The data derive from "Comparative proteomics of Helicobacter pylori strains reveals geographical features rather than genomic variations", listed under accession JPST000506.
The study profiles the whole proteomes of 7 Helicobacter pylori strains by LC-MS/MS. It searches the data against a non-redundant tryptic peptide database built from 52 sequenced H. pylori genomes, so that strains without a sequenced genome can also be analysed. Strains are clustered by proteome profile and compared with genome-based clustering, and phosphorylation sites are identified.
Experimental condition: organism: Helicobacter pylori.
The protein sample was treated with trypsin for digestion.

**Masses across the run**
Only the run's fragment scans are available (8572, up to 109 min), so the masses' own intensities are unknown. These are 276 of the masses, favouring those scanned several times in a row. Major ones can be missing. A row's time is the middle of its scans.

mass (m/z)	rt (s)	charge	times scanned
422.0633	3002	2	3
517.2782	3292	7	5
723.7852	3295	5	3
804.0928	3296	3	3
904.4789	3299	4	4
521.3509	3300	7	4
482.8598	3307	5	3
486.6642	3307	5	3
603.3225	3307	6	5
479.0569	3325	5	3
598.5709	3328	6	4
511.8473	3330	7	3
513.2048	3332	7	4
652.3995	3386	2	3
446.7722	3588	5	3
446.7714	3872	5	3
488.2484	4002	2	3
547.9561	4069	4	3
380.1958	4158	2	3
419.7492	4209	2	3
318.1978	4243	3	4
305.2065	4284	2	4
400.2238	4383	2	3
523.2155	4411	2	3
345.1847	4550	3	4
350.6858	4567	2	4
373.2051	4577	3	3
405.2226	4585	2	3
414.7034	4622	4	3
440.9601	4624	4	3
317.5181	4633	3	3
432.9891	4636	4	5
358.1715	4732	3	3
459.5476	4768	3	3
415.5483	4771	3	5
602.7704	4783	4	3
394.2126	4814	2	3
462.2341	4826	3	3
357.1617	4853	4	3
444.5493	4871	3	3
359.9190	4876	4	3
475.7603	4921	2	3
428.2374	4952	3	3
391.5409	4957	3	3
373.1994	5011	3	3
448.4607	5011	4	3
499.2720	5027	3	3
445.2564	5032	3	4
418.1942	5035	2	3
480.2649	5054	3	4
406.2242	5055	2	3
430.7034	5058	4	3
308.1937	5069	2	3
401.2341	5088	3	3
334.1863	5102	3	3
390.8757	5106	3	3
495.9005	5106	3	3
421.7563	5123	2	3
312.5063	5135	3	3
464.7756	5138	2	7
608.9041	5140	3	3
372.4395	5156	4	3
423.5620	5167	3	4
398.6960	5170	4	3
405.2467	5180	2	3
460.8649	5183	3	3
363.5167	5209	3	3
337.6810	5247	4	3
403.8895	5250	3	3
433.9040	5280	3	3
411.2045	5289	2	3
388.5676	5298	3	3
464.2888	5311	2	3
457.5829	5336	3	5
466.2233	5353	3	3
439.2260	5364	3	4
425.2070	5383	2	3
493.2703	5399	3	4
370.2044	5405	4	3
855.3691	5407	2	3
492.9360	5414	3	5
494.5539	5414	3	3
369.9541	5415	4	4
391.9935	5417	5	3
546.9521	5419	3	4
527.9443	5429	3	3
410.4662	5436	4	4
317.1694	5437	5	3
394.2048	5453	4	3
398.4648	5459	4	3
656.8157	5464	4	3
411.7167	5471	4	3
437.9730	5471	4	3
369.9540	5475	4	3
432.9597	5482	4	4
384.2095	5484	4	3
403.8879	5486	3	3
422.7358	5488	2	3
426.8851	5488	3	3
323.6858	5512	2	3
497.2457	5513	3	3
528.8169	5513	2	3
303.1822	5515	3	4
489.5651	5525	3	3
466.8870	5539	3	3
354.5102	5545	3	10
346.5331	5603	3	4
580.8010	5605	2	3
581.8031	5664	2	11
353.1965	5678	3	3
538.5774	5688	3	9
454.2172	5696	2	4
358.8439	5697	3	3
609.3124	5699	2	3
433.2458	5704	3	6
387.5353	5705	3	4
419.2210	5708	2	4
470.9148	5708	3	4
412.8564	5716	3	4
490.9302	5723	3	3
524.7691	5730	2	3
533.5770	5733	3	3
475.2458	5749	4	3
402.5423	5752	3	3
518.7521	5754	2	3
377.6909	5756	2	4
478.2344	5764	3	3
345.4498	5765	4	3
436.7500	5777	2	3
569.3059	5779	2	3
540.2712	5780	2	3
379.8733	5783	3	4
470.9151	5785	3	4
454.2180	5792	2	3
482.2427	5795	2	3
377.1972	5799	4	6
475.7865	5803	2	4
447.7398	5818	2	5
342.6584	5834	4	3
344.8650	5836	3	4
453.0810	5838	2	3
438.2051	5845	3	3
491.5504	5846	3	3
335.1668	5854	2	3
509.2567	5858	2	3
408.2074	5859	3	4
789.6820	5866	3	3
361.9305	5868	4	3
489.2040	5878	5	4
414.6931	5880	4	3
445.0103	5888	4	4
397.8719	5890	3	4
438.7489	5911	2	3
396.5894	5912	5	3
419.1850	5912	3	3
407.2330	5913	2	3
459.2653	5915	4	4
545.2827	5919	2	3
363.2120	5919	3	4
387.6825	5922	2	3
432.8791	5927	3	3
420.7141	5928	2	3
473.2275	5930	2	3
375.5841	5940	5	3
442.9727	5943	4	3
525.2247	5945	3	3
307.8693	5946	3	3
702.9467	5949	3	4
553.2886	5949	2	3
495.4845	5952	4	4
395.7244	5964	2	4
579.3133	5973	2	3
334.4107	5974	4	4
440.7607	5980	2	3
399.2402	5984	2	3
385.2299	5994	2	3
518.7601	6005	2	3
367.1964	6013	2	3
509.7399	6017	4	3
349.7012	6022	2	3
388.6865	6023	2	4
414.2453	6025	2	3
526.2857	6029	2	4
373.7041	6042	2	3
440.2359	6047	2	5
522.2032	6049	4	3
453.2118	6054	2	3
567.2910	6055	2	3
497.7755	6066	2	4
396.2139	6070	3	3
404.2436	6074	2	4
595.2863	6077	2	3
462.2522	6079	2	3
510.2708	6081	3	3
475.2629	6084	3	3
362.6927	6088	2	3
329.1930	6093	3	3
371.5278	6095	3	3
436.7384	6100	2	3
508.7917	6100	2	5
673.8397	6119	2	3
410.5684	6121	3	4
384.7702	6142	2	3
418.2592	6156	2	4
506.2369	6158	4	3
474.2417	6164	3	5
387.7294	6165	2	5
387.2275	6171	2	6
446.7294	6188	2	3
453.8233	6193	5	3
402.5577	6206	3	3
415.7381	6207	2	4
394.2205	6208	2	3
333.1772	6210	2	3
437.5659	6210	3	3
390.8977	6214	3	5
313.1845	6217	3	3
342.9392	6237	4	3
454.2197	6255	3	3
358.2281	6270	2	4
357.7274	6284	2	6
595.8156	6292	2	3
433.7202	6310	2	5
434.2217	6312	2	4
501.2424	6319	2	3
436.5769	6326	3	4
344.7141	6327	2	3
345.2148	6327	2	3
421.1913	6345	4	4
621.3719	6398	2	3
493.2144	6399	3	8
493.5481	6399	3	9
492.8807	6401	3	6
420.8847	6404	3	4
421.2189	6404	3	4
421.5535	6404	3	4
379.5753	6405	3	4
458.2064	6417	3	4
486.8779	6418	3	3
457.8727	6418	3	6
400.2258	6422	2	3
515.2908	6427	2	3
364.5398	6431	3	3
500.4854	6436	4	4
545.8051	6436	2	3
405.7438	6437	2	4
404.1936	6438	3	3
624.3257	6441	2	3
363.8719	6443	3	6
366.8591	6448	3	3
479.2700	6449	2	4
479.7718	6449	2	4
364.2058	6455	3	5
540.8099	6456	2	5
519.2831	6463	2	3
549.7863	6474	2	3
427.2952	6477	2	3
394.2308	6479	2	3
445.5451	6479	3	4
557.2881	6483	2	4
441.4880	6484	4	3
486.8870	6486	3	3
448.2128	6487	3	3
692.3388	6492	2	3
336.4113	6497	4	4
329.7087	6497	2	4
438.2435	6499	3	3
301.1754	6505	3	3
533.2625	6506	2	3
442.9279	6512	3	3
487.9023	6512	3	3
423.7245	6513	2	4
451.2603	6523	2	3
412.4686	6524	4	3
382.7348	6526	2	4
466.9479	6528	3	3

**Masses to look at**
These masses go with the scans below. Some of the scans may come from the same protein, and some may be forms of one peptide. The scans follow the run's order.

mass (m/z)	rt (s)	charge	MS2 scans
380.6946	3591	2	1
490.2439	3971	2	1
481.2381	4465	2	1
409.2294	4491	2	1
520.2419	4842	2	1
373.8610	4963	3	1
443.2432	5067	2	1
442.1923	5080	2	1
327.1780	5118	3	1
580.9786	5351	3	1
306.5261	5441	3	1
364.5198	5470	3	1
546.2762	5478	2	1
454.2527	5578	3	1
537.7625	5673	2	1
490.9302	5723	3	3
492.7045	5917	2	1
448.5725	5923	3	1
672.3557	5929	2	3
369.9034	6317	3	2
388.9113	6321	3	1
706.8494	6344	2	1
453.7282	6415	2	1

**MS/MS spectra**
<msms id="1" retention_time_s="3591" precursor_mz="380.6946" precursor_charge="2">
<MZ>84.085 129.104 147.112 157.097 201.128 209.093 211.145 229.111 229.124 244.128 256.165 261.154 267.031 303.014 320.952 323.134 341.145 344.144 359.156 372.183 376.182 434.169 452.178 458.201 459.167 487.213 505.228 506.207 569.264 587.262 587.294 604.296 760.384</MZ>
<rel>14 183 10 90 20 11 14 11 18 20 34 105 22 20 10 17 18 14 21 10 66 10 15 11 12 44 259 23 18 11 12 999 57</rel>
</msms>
Ions assigned: y1+ (147.112), y2+ (261.154), y3+ (376.182), y4+ (505.228), y5+ (604.296), b2+ (157.097), b3+ (256.165), y2-NH3+ (244.128), y3-NH3+ (359.156), y4-H2O+ (487.213), y5-NH3+ (587.262), a2+ (129.104), precursor-NH3++ (372.183), precursor+ (760.384), int VED (344.144)
Rank 1: GVVEDNK
Probability: 99%
From: Large ribosomal subunit protein uL4 (rplD, P56032)

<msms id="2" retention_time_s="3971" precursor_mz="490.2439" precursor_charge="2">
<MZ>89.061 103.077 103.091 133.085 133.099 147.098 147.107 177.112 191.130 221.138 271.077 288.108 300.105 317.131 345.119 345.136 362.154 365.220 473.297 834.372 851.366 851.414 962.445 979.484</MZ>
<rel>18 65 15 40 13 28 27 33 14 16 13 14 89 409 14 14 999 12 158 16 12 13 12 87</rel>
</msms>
Ions assigned: y3+ (365.220), y7-NH3+ (834.372), precursor+ (979.484)
Rank 1: KQENDAFK
Probability: 60%
From: SPOR domain-containing protein (F7218_00255, A0A7K1NY59), if the peptide is right

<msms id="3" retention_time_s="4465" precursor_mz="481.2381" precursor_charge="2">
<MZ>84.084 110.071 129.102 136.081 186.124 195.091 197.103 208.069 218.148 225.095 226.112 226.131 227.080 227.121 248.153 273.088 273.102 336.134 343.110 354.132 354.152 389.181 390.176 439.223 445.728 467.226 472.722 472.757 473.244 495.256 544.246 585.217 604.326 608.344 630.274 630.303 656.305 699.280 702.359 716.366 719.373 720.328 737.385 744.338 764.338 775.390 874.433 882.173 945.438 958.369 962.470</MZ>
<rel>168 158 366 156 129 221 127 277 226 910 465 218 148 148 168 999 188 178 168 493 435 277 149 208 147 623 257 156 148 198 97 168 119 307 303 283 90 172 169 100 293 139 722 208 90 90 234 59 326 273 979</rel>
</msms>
Ions assigned: y2+ (218.148), y4+ (495.256), y5+ (608.344), y6+ (737.385), y7+ (874.433), b2+ (225.095), b4+ (467.226), b6+ (744.338), y6-H2O+ (719.373), b3-H2O+ (336.134), a2+ (197.103), precursor-NH3++ (472.722), Imm-H (110.071)
Rank 1: SHEIYNKA
Probability: 99%
From: a variant or close relative of Putative biopolymer transport protein ExbB-like 2 (HP_1445, O25986)

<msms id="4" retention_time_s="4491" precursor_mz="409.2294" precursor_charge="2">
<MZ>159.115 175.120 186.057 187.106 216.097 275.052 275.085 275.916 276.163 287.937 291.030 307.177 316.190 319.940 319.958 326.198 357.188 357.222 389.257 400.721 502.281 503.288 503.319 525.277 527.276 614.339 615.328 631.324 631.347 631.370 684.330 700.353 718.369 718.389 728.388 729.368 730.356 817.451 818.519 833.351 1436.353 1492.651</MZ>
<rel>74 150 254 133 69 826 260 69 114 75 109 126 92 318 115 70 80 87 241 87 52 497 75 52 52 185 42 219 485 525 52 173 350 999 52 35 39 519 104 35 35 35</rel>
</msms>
Ions assigned: y1+ (175.120), y2+ (276.163), y3+ (389.257), y4+ (503.288), y5+ (631.347), y6+ (718.389), b2+ (187.106), y5-H2O++ (307.177), b5-NH3+ (525.277), a2+ (159.115), precursor-NH3++ (400.721)
Rank 1: VSQNLTR
Probability: 99%
From: Fibronectin (AA977_03475, A0A1A9HC32)

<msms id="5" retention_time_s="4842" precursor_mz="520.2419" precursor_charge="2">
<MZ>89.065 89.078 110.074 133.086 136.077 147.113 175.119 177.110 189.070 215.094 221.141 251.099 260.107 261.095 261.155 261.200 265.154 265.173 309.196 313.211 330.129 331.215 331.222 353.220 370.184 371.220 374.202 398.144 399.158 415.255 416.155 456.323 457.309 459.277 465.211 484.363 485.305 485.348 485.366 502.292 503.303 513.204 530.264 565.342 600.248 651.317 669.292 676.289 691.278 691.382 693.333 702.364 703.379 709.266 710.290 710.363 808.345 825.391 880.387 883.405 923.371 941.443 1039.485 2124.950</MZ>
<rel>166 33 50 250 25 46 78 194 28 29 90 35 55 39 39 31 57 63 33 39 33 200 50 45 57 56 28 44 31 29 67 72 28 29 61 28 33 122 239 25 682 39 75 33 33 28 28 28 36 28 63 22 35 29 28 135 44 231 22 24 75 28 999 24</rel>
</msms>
Ions assigned: y1+ (175.119), y2+ (331.222), y5+ (710.363), y6+ (825.391), b3+ (330.129), b6+ (709.266), y2-H2O+ (313.211), y4-NH3+ (530.264), y5-NH3+ (693.333), y6-NH3+ (808.345), y7-NH3+ (923.371), precursor+ (1039.485), Imm-Y (136.077)
Rank 1: VDDYTDRR
Probability: 90%
From: Putative biopolymer transport protein ExbB-like 2 (HP_1445, O25986) (or a close relative)

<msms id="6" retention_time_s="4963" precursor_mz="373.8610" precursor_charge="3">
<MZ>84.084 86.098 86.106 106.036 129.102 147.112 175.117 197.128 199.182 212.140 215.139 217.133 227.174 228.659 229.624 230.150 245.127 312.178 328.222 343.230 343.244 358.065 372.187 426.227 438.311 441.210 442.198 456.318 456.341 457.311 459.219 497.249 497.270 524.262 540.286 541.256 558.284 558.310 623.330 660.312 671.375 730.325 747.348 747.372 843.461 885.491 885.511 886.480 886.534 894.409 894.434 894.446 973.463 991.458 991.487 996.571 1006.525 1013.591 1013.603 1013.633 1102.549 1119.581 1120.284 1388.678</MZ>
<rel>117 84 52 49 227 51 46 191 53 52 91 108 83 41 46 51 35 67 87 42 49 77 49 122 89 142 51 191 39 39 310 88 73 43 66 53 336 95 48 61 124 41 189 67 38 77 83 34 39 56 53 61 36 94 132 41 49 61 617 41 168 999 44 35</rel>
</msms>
Ions assigned: y1+ (175.117), y2+ (312.178), y3+ (426.227), y4+ (497.249), y5+ (660.312), y6+ (747.348), y7+ (894.434), y8+ (991.487), b5+ (623.330), y6-NH3+ (730.325), y8-H2O+ (973.463)
Rank 1: KPFSYANHR
Probability: 90%
From: a variant or close relative of Histidine--tRNA ligase (hisS, Q9ZK27)

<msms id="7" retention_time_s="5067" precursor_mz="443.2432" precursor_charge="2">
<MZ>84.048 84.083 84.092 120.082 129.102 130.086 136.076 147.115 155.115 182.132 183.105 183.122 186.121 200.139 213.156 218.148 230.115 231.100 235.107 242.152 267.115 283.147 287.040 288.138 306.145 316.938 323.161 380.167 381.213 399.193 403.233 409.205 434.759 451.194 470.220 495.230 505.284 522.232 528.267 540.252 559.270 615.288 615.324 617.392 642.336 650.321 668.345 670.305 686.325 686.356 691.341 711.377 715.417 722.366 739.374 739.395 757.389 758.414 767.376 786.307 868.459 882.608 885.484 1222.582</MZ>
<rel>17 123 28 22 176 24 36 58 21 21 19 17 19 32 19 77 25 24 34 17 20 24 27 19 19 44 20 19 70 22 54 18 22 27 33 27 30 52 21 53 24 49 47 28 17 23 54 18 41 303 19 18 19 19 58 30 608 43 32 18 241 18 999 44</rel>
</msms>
Ions assigned: y1+ (147.115), y2+ (218.148), y3+ (381.213), y5+ (615.324), y6+ (686.356), y7+ (757.389), b2+ (200.139), b5+ (505.284), b6+ (668.345), b7+ (739.374), y1-H2O+ (129.102), y1-NH3+ (130.086), b2-H2O+ (182.132), b6-H2O+ (650.321), precursor+ (885.484), int AAS (230.115), int ASF-H2O (288.138), int ASF (306.145), Imm-F (120.082), Imm-Y (136.076)
Rank 1: KAASFYAK
Probability: 99%
From: Putative beta-lactamase HcpC (hcpC, O25728)

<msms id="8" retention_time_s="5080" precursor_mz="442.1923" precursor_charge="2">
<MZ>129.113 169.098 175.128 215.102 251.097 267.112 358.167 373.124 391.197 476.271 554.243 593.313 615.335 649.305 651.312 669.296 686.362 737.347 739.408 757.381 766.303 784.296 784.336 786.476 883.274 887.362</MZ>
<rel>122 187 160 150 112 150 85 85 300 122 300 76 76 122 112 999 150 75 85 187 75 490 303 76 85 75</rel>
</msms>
Ions assigned: y3+ (391.197), y5+ (669.296), y6+ (784.296), b2+ (215.102), y6-H2O+ (766.303), Imm-R (129.113)
Rank 1: VDDYTDR
Probability: 80%
From: Putative biopolymer transport protein ExbB-like 2 (HP_1445, O25986) (or a close relative), if the peptide is right

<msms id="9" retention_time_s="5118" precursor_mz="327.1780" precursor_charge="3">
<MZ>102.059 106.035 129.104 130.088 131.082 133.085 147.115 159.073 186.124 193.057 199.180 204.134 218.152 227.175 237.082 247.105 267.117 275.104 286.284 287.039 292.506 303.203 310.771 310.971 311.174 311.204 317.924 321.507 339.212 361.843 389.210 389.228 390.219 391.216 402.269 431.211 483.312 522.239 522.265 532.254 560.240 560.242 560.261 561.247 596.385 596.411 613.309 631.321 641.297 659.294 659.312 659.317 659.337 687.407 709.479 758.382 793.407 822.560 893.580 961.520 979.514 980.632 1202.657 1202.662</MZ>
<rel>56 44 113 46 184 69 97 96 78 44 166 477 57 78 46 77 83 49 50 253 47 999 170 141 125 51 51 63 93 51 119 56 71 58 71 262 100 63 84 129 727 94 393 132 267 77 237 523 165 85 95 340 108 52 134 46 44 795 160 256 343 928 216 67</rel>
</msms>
Ions assigned: y1+ (147.115), y2+ (204.134), y3+ (303.203), y4+ (402.269), y6+ (687.407), y1-NH3+ (130.088), y2-H2O+ (186.124), b2-H2O+ (275.104), b3-H2O+ (431.211), b4-H2O+ (560.242), b5-H2O+ (659.317), b6-H2O+ (758.382), precursor-NH3+++ (321.507)
Rank 1: EYREVVGK
Probability: 99%
From: NADH-quinone oxidoreductase (B0X64_04090, A0A3N5CQW8)

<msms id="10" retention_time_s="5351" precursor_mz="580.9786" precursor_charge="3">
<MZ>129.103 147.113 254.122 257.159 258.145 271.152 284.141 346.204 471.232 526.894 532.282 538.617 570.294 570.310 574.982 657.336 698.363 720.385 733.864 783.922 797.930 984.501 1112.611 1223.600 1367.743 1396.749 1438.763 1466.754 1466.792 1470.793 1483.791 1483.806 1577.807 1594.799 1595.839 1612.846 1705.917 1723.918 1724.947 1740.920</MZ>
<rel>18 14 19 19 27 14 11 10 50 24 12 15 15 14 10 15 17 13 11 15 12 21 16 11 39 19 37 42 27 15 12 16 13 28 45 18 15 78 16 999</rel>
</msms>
Ions assigned: y1+ (147.113), y3+ (346.204), y4+ (532.282), y14+ (1470.793), b2+ (271.152), b4+ (471.232), b5+ (570.294), b6+ (657.336), b10+ (984.501), b11+ (1112.611), b13++ (698.363), b14+ (1466.754), b15+ (1594.799), y1-H2O+ (129.103), y2-H2O+ (257.159), y2-NH3+ (258.145), b2-NH3+ (254.122), b15-NH3+ (1577.807), a14+ (1438.763), precursor-H2O+++ (574.982), precursor+ (1740.920)
Rank 1: NRAEVSGGGRKPWAQK
Probability: 99%
From: Large ribosomal subunit protein uL4 (rplD, P56032)

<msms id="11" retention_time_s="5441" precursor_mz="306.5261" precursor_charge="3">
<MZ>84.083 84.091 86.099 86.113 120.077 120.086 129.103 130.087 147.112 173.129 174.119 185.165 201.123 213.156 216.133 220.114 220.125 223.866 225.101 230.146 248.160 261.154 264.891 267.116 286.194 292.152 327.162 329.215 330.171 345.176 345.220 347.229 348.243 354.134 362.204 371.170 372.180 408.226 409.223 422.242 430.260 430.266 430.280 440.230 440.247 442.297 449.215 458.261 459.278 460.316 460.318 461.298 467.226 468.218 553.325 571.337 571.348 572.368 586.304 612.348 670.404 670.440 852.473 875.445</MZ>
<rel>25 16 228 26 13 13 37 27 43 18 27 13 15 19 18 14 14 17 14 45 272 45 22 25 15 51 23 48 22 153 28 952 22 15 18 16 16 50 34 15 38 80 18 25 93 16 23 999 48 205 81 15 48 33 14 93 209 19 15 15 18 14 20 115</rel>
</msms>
Ions assigned: y1+ (147.112), y2+ (248.160), y3+ (347.229), y3++ (174.119), y4+ (460.316), b2+ (216.133), b3+ (345.176), b4+ (458.261), b5+ (571.348), b6+ (670.404), y1-H2O+ (129.103), y1-NH3+ (130.087), y2-H2O+ (230.146), y3-H2O+ (329.215), y4-H2O+ (442.297), b3-H2O+ (327.162), b4-H2O+ (440.247), b5-H2O+ (553.325), a4+ (430.266), int VT-CO (173.129), int VT (201.123), Imm-L/I (86.099)
Rank 1: KSEILVTK
Probability: 99%
From: Putative biopolymer transport protein ExbB-like 2 (HP_1445, O25986) (or a close relative)

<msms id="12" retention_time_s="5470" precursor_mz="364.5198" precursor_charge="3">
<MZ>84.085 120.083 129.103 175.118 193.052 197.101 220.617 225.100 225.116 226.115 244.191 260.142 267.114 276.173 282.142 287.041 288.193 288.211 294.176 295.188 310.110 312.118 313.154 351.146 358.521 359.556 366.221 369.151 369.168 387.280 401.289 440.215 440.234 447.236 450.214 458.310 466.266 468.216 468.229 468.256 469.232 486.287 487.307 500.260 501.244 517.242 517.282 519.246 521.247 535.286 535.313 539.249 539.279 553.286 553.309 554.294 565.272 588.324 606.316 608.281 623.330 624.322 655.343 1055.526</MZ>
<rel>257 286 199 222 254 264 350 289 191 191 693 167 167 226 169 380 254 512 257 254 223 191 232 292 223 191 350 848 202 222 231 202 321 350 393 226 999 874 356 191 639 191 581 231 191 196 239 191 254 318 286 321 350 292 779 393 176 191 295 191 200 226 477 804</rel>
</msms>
Ions assigned: y2+ (294.176), y4+ (466.266), y5+ (553.309), b2+ (225.100), b4+ (369.151), b5+ (468.216), b6+ (539.249), y1-H2O+ (129.103), y5-H2O+ (535.286), y6-H2O+ (606.316), b4-H2O+ (351.146), b5-H2O+ (450.214), b6-H2O+ (521.247), b7-H2O+ (608.281), a2+ (197.101), precursor-H2O+++ (358.521), Imm-F (120.083)
Rank 1: SHSGVASTAFK
Probability: 98%
From: Aspartokinase (HGK51_05875, A0ABD7CE71)

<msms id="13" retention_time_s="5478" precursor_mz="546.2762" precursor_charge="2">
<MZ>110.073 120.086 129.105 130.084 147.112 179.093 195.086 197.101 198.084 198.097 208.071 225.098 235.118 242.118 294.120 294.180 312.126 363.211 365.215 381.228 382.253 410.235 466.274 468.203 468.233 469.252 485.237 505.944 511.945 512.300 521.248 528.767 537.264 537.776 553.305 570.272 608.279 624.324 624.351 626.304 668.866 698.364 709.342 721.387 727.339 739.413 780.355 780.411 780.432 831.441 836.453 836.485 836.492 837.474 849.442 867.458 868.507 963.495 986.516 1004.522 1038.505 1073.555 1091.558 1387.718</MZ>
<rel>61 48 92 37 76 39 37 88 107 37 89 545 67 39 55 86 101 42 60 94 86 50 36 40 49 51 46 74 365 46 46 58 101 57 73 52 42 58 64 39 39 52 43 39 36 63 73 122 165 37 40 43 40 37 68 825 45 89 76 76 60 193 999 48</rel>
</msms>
The same neutral mass as scan 12, at another charge and at about the same time. Recurring here: scan 12's b2+, y2+, y4+ and y5+.
Ions assigned: y1+ (147.112), y2+ (294.180), y3+ (365.215), y4+ (466.274), y5+ (553.305), y6+ (624.324), y8+ (780.432), y9+ (867.458), y10+ (1004.522), b2+ (225.098), b3+ (312.126), b8+ (727.339), y1-NH3+ (130.084), y9-H2O+ (849.442), y10-H2O+ (986.516), b3-H2O+ (294.120), b6-H2O+ (521.248), b7-H2O+ (608.279), b9-H2O+ (780.355), a2+ (197.101), precursor-H2O++ (537.264), Imm-H (110.073)
Rank 1: SHSGVASTAFK
Probability: 99%
From: Aspartokinase (HGK51_05875, A0ABD7CE71)

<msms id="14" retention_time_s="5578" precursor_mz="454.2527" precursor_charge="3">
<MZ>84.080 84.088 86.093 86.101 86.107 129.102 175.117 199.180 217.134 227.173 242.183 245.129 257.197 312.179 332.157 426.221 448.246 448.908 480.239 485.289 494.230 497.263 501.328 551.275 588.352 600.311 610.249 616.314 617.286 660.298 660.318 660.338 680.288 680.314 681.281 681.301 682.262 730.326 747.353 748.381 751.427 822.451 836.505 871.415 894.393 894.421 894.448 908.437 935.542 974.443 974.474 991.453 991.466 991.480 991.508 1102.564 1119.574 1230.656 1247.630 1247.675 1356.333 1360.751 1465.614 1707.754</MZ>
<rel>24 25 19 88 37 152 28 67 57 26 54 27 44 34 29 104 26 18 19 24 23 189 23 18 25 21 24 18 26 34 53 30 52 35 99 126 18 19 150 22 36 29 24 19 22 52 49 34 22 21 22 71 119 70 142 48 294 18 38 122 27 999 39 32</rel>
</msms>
Relative to scan 6, this peptide measures about 241.18 Da heavier. The peaks in common include scan 6's y1+, y2+, y3+, y5+, y6+, y7+ and y8+.
Ions assigned: y1+ (175.117), y2+ (312.179), y3+ (426.221), y4+ (497.263), y5+ (660.318), y6+ (747.353), y7+ (894.421), y8+ (991.480), y9+ (1119.574), y10+ (1247.675), b2+ (242.183), b8+ (935.542), y4-NH3+ (480.239), y6-NH3+ (730.326), y8-NH3+ (974.443), y9-NH3+ (1102.564), y9-H2O++ (551.275), y10-NH3+ (1230.656), precursor-H2O+++ (448.246), precursor+ (1360.751), Imm-K-NH3 (84.080)
Rank 1: IKKPFSYANHR
Probability: 99%
From: a variant or close relative of Histidine--tRNA ligase (hisS, Q9ZK27)

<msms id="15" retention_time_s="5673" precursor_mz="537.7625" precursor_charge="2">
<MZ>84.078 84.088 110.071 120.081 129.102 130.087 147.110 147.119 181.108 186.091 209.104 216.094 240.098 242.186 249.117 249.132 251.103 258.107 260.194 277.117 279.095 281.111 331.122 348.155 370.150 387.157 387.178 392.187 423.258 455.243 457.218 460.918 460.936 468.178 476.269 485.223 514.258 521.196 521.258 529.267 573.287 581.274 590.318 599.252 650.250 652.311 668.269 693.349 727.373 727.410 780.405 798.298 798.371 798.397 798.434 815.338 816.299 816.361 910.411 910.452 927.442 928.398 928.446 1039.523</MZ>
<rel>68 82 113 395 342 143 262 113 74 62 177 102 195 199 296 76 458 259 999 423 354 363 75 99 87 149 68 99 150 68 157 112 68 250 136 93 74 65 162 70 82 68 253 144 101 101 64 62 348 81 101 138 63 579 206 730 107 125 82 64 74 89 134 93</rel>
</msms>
Ions assigned: y1+ (147.110), y2+ (260.194), y4+ (476.269), y5+ (590.318), y6+ (727.373), y7+ (798.397), y8+ (927.442), b2+ (277.117), b3+ (348.155), b4+ (485.223), b5+ (599.252), b7+ (815.338), b8+ (928.398), y1-H2O+ (129.102), y1-NH3+ (130.087), y2-H2O+ (242.186), y5-NH3+ (573.287), y7-H2O+ (780.405), b7-NH3+ (798.298), b8-H2O+ (910.411), a2+ (249.117), a4+ (457.218), int NT (216.094), int NTD (331.122), int HNTD (468.178), Imm-H (110.071), Imm-F (120.081)
Rank 1: FEAHNTDLK
Probability: 99%
From: Acetone carboxylase subunit alpha (B0X69_01210, A0A0B2EK84)

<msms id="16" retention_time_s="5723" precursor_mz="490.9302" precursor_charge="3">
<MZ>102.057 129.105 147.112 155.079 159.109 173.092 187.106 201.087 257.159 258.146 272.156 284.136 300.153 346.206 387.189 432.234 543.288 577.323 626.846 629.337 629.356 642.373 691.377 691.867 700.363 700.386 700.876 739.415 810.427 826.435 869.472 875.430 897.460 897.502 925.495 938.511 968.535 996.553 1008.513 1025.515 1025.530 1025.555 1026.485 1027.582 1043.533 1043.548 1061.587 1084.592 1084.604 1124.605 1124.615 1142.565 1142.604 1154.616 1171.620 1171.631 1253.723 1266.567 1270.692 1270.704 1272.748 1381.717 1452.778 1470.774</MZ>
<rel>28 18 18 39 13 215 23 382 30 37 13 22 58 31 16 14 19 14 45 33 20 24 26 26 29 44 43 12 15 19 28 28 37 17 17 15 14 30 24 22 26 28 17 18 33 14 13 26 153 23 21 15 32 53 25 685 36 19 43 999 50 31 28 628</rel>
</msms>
Against scan 10, the neutral mass is about 270.15 Da lighter. The peaks in common include that scan's y1+ and y3+. Moved by the same mass: that scan's b4+ to 201.087 (b2+ here), b5+ to 300.153 (b3+ here), b6+ to 387.189 (b4+ here).
Ions assigned: y1+ (147.112), y3+ (346.206), y5+ (629.337), y9+ (1027.582), y10+ (1084.604), y11+ (1171.631), y12+ (1270.704), y13++ (700.386), b2+ (201.087), b3+ (300.153), b4+ (387.189), y2-H2O+ (257.159), y2-NH3+ (258.146), y11-NH3+ (1154.616), y11-H2O++ (577.323), y12-H2O++ (626.846), y13-H2O+ (1381.717), y13-H2O++ (691.377), y13-NH3++ (691.867), a2+ (173.092), a3+ (272.156), precursor+ (1470.774), int VS (187.106)
Rank 1: AEVSGGGRKPWAQK
Probability: 99%
From: Large ribosomal subunit protein uL4 (rplD, P56032)

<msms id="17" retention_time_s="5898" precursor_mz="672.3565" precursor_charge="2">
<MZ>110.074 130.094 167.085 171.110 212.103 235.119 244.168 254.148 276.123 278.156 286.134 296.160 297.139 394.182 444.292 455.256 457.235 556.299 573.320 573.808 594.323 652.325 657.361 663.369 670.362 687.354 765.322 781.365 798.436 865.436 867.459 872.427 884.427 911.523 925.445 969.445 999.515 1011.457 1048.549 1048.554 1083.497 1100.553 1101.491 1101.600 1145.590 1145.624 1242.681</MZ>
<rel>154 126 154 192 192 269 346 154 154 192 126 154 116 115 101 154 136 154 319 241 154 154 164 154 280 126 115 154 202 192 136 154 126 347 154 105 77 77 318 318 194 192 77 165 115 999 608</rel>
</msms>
Ions assigned: y2+ (244.168), y4+ (455.256), y5+ (556.299), y6+ (670.362), y9+ (1048.554), y10+ (1145.590), y11+ (1242.681), b3+ (296.160), b10+ (1100.553), b8-NH3+ (872.427), a2+ (171.110), int PPHLQN (687.354), Imm-H (110.074)
Rank 1: TPPHLQNTPNPK
Probability: 98%
From: Campylobacter invasion antigen D C-terminal domain-containing protein (HPATCC43504_00360, A0AAD1DDQ7)

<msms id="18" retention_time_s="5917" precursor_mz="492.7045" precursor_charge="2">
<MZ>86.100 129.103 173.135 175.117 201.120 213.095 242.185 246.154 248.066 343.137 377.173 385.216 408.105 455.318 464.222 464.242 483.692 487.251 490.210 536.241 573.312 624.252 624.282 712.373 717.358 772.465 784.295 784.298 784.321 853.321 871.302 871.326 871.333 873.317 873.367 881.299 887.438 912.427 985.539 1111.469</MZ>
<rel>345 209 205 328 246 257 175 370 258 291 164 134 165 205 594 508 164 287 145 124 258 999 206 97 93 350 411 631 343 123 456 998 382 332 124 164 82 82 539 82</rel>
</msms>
Ions assigned: y1+ (175.117), y2+ (246.154), y4+ (464.222), y5+ (624.252), y6+ (784.295), y7+ (871.326), b2+ (201.120), y7-H2O+ (853.321), b3-H2O+ (343.137), precursor-H2O++ (483.692)
Rank 1: LSC[Carbamidomethyl]C[Carbamidomethyl]SMAR
Probability: 99%
From: Quinolinate synthase (A0A6F8EMQ2)

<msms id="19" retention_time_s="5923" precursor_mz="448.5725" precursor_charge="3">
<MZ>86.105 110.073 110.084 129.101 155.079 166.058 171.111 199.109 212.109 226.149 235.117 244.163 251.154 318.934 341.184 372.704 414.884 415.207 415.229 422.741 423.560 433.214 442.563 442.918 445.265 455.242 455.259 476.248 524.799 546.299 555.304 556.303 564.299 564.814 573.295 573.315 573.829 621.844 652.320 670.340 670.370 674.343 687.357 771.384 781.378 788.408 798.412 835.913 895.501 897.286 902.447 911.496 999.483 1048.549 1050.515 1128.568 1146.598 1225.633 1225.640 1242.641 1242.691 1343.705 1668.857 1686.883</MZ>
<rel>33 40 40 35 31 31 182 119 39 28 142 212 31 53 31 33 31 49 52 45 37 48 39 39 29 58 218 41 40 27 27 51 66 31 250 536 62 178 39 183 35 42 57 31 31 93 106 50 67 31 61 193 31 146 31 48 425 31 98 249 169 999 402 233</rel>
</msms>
Same neutral mass as scan 17, in a different charge state and at about the same time. The peaks in common include scan 17's y2+, y4+, y5+ and y9+.
Ions assigned: y2+ (244.163), y4+ (455.259), y5+ (556.303), y6+ (670.340), y7+ (798.412), y8+ (911.496), y9+ (1048.549), y10++ (573.315), y11+ (1242.641), y11++ (621.844), b2+ (199.109), b4+ (433.214), b5+ (546.299), b7+ (788.408), y1-H2O+ (129.101), y3-NH3+ (341.184), y7-NH3+ (781.378), y10-NH3+ (1128.568), y10-H2O++ (564.299), y11-NH3+ (1225.633), b4-H2O+ (415.207), b7-NH3+ (771.384), a2+ (171.111), precursor-H2O+++ (442.563), precursor+ (1343.705), int PH (235.117), int PPHLQN (687.357), Imm-H (110.073)
Rank 1: TPPHLQNTPNPK
Probability: 99%
From: Campylobacter invasion antigen D C-terminal domain-containing protein (HPATCC43504_00360, A0AAD1DDQ7)

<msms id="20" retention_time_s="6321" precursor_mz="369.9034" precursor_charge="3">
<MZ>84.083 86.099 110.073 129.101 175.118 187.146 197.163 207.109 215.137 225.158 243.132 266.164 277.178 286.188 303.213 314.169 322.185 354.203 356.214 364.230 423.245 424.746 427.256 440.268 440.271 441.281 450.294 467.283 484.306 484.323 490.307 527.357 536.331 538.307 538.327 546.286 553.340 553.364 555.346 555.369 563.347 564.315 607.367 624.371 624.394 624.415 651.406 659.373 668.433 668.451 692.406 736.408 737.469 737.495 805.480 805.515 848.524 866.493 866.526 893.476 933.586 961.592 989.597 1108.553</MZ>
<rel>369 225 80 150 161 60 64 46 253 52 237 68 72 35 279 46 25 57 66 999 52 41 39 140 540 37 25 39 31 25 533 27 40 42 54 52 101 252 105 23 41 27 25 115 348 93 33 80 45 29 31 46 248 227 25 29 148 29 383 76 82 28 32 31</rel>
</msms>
Ions assigned: y1+ (175.118), y2+ (303.213), y3+ (440.271), y4+ (553.364), y4++ (277.178), y5+ (624.394), y6+ (737.469), y7+ (866.526), y8++ (490.307), b4+ (484.306), b5+ (555.346), b6+ (668.433), b7+ (805.480), b8+ (933.586), y2-NH3+ (286.188), y3-NH3+ (423.245), y4-NH3+ (536.331), y5-NH3+ (607.367), y7-H2O+ (848.524), y8-H2O+ (961.592), b2-NH3+ (225.158), b3-NH3+ (354.203), b4-NH3+ (467.283), b5-NH3+ (538.327), b6-NH3+ (651.406), a5+ (527.357), precursor-NH3+++ (364.230), int LE-CO (215.137), int LE (243.132), int ELA (314.169), int ALH (322.185), int LEL (356.214), int LELA (427.256), Imm-L/I (86.099), Imm-H (110.073)
Rank 1: KLELALHKR
Probability: 99%
From: Putative biopolymer transport protein ExbB-like 2 (HP_1445, O25986) (or a close relative)

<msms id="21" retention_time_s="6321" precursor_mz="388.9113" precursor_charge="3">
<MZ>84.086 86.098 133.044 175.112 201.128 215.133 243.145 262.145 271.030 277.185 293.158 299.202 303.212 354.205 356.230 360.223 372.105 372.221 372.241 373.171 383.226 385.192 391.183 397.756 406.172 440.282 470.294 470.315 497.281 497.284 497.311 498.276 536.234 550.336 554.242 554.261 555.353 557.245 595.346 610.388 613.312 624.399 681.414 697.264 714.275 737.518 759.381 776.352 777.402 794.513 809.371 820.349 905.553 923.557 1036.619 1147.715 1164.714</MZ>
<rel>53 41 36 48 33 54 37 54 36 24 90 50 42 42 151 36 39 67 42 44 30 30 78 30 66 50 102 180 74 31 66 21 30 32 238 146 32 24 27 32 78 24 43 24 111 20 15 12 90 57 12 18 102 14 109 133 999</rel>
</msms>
Ions assigned: y2+ (303.212), y4+ (610.388), y5+ (681.414), y6+ (794.513), y6++ (397.756), y7+ (923.557), y8+ (1036.619), b5+ (555.353), y7-H2O+ (905.553), b3-NH3+ (354.205), Imm-L/I (86.098)
Rank 1: KLELALH[Carbamidomethyl]KR
Probability: 25%
From: Putative biopolymer transport protein ExbB-like 2 (HP_1445, O25986) (or a close relative), if the peptide is right

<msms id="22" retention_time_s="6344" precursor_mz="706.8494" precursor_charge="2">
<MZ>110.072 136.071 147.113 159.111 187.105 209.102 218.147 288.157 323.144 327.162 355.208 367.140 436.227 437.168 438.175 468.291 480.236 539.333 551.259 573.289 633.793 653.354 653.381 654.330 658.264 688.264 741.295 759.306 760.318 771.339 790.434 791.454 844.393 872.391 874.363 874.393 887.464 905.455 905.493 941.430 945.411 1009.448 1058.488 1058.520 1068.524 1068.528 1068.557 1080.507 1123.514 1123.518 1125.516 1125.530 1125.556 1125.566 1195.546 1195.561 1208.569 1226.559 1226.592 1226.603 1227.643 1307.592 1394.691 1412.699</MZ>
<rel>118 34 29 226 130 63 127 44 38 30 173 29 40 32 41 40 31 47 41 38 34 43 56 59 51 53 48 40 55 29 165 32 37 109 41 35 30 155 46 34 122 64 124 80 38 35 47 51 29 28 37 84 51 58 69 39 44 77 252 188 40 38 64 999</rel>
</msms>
Ions assigned: y1+ (147.113), y2+ (218.147), y3+ (355.208), y4+ (468.291), y5+ (539.333), y6+ (653.381), y7+ (790.434), y8+ (905.455), y9+ (1068.524), y10+ (1125.556), y11+ (1226.592), b2+ (187.105), b3+ (288.157), b7+ (760.318), b8+ (874.363), b9+ (945.411), b10+ (1058.488), b11+ (1195.546), b12++ (633.793), y8-H2O+ (887.464), y11-H2O+ (1208.569), y12-H2O++ (654.330), b4-H2O+ (327.162), a2+ (159.111), int HA (209.102), int HNA (323.144), int HNAL (436.227), int TGYD (437.168), int DHNA (438.175), Imm-H (110.072)
Rank 1: SVTGYDHNALHAK
Probability: 99%
From: prephenate dehydrogenase (RGC63_05015, A0AAW9KDS7)

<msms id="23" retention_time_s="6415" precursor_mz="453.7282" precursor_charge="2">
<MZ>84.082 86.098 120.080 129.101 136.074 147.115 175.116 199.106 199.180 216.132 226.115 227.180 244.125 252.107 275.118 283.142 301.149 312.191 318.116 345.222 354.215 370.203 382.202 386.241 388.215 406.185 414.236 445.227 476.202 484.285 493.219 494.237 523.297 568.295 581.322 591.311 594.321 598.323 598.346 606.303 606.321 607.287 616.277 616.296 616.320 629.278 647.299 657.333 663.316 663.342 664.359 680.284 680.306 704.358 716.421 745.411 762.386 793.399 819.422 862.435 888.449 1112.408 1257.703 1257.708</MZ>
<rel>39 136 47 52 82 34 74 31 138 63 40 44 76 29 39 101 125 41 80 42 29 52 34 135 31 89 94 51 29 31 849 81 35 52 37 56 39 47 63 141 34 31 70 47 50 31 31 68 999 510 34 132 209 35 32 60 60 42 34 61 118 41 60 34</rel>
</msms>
Ions assigned: y1+ (175.116), y3+ (406.185), y4+ (493.219), y5+ (606.303), y6+ (663.316), y7+ (762.386), y8+ (819.422), b3+ (244.125), b4+ (301.149), b5+ (414.236), y2-NH3+ (318.116), b3-H2O+ (226.115), b4-H2O+ (283.142), a3+ (216.132), a5+ (386.241), Imm-L/I (86.098)
Rank 1: SGVGISAC[Carbamidomethyl]R
Probability: 90%
From: DUF374 domain-containing protein (AA973_01330, A0A1A9H7U2)

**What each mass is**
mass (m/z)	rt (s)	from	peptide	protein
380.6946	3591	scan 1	GVVEDNK	rplD
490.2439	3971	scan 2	KQENDAFK (uncertain)	SPOR domain-containing protein (A0A7K1NY59), if the peptide is right
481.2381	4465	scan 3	SHEIYNKA	a variant or close relative of HP_1445
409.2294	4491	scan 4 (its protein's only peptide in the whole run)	VSQNLTR	Fibronectin (A0A1A9HC32) (rests on one peptide)
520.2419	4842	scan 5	VDDYTDRR	HP_1445 (or a close relative)
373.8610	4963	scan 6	KPFSYANHR	a variant or close relative of hisS
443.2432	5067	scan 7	KAASFYAK	hcpC
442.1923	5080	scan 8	VDDYTDR (uncertain)	HP_1445 (or a close relative), if the peptide is right
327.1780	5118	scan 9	EYREVVGK	NADH-quinone oxidoreductase (A0A3N5CQW8)
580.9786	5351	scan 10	NRAEVSGGGRKPWAQK	rplD
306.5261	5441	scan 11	KSEILVTK	HP_1445 (or a close relative)
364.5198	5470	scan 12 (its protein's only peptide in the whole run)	SHSGVASTAFK	Aspartokinase (A0ABD7CE71) (rests on one peptide)
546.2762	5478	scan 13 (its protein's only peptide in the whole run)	SHSGVASTAFK	Aspartokinase (A0ABD7CE71) (rests on one peptide)
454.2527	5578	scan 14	IKKPFSYANHR	a variant or close relative of hisS
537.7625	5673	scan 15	FEAHNTDLK	Acetone carboxylase subunit alpha (A0A0B2EK84)
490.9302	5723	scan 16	AEVSGGGRKPWAQK	rplD
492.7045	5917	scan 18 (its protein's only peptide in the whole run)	LSC[Carbamidomethyl]C[Carbamidomethyl]SMAR	Quinolinate synthase (A0A6F8EMQ2) (rests on one peptide)
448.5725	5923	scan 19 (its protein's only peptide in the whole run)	TPPHLQNTPNPK	Campylobacter invasion antigen D C-terminal domain-containing protein (A0AAD1DDQ7) (rests on one peptide)
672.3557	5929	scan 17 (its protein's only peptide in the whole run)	TPPHLQNTPNPK	Campylobacter invasion antigen D C-terminal domain-containing protein (A0AAD1DDQ7) (rests on one peptide)
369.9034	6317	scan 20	KLELALHKR	HP_1445 (or a close relative)
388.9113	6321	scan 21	KLELALH[Carbamidomethyl]KR (only a guess)	HP_1445 (or a close relative), if the peptide is right
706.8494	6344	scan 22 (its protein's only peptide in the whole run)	SVTGYDHNALHAK	prephenate dehydrogenase (A0AAW9KDS7) (rests on one peptide)
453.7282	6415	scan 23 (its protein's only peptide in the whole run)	SGVGISAC[Carbamidomethyl]R	DUF374 domain-containing protein (A0A1A9H7U2) (rests on one peptide)

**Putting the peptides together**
- Scans 1, 10 and 16: 3 peptides of Large ribosomal subunit protein uL4 (rplD, P56032). These scans cover residues 51-66 and 132-138 of its 215 residues.
- Scans 3, 5, 11 and 20: 4 peptides of Putative biopolymer transport protein ExbB-like 2 (HP_1445, O25986) or of its close relatives. Scans 8 and 21 may belong here too.
- Scans 6 and 14: 2 peptides of Histidine--tRNA ligase (hisS, Q9ZK27) or of its close relatives.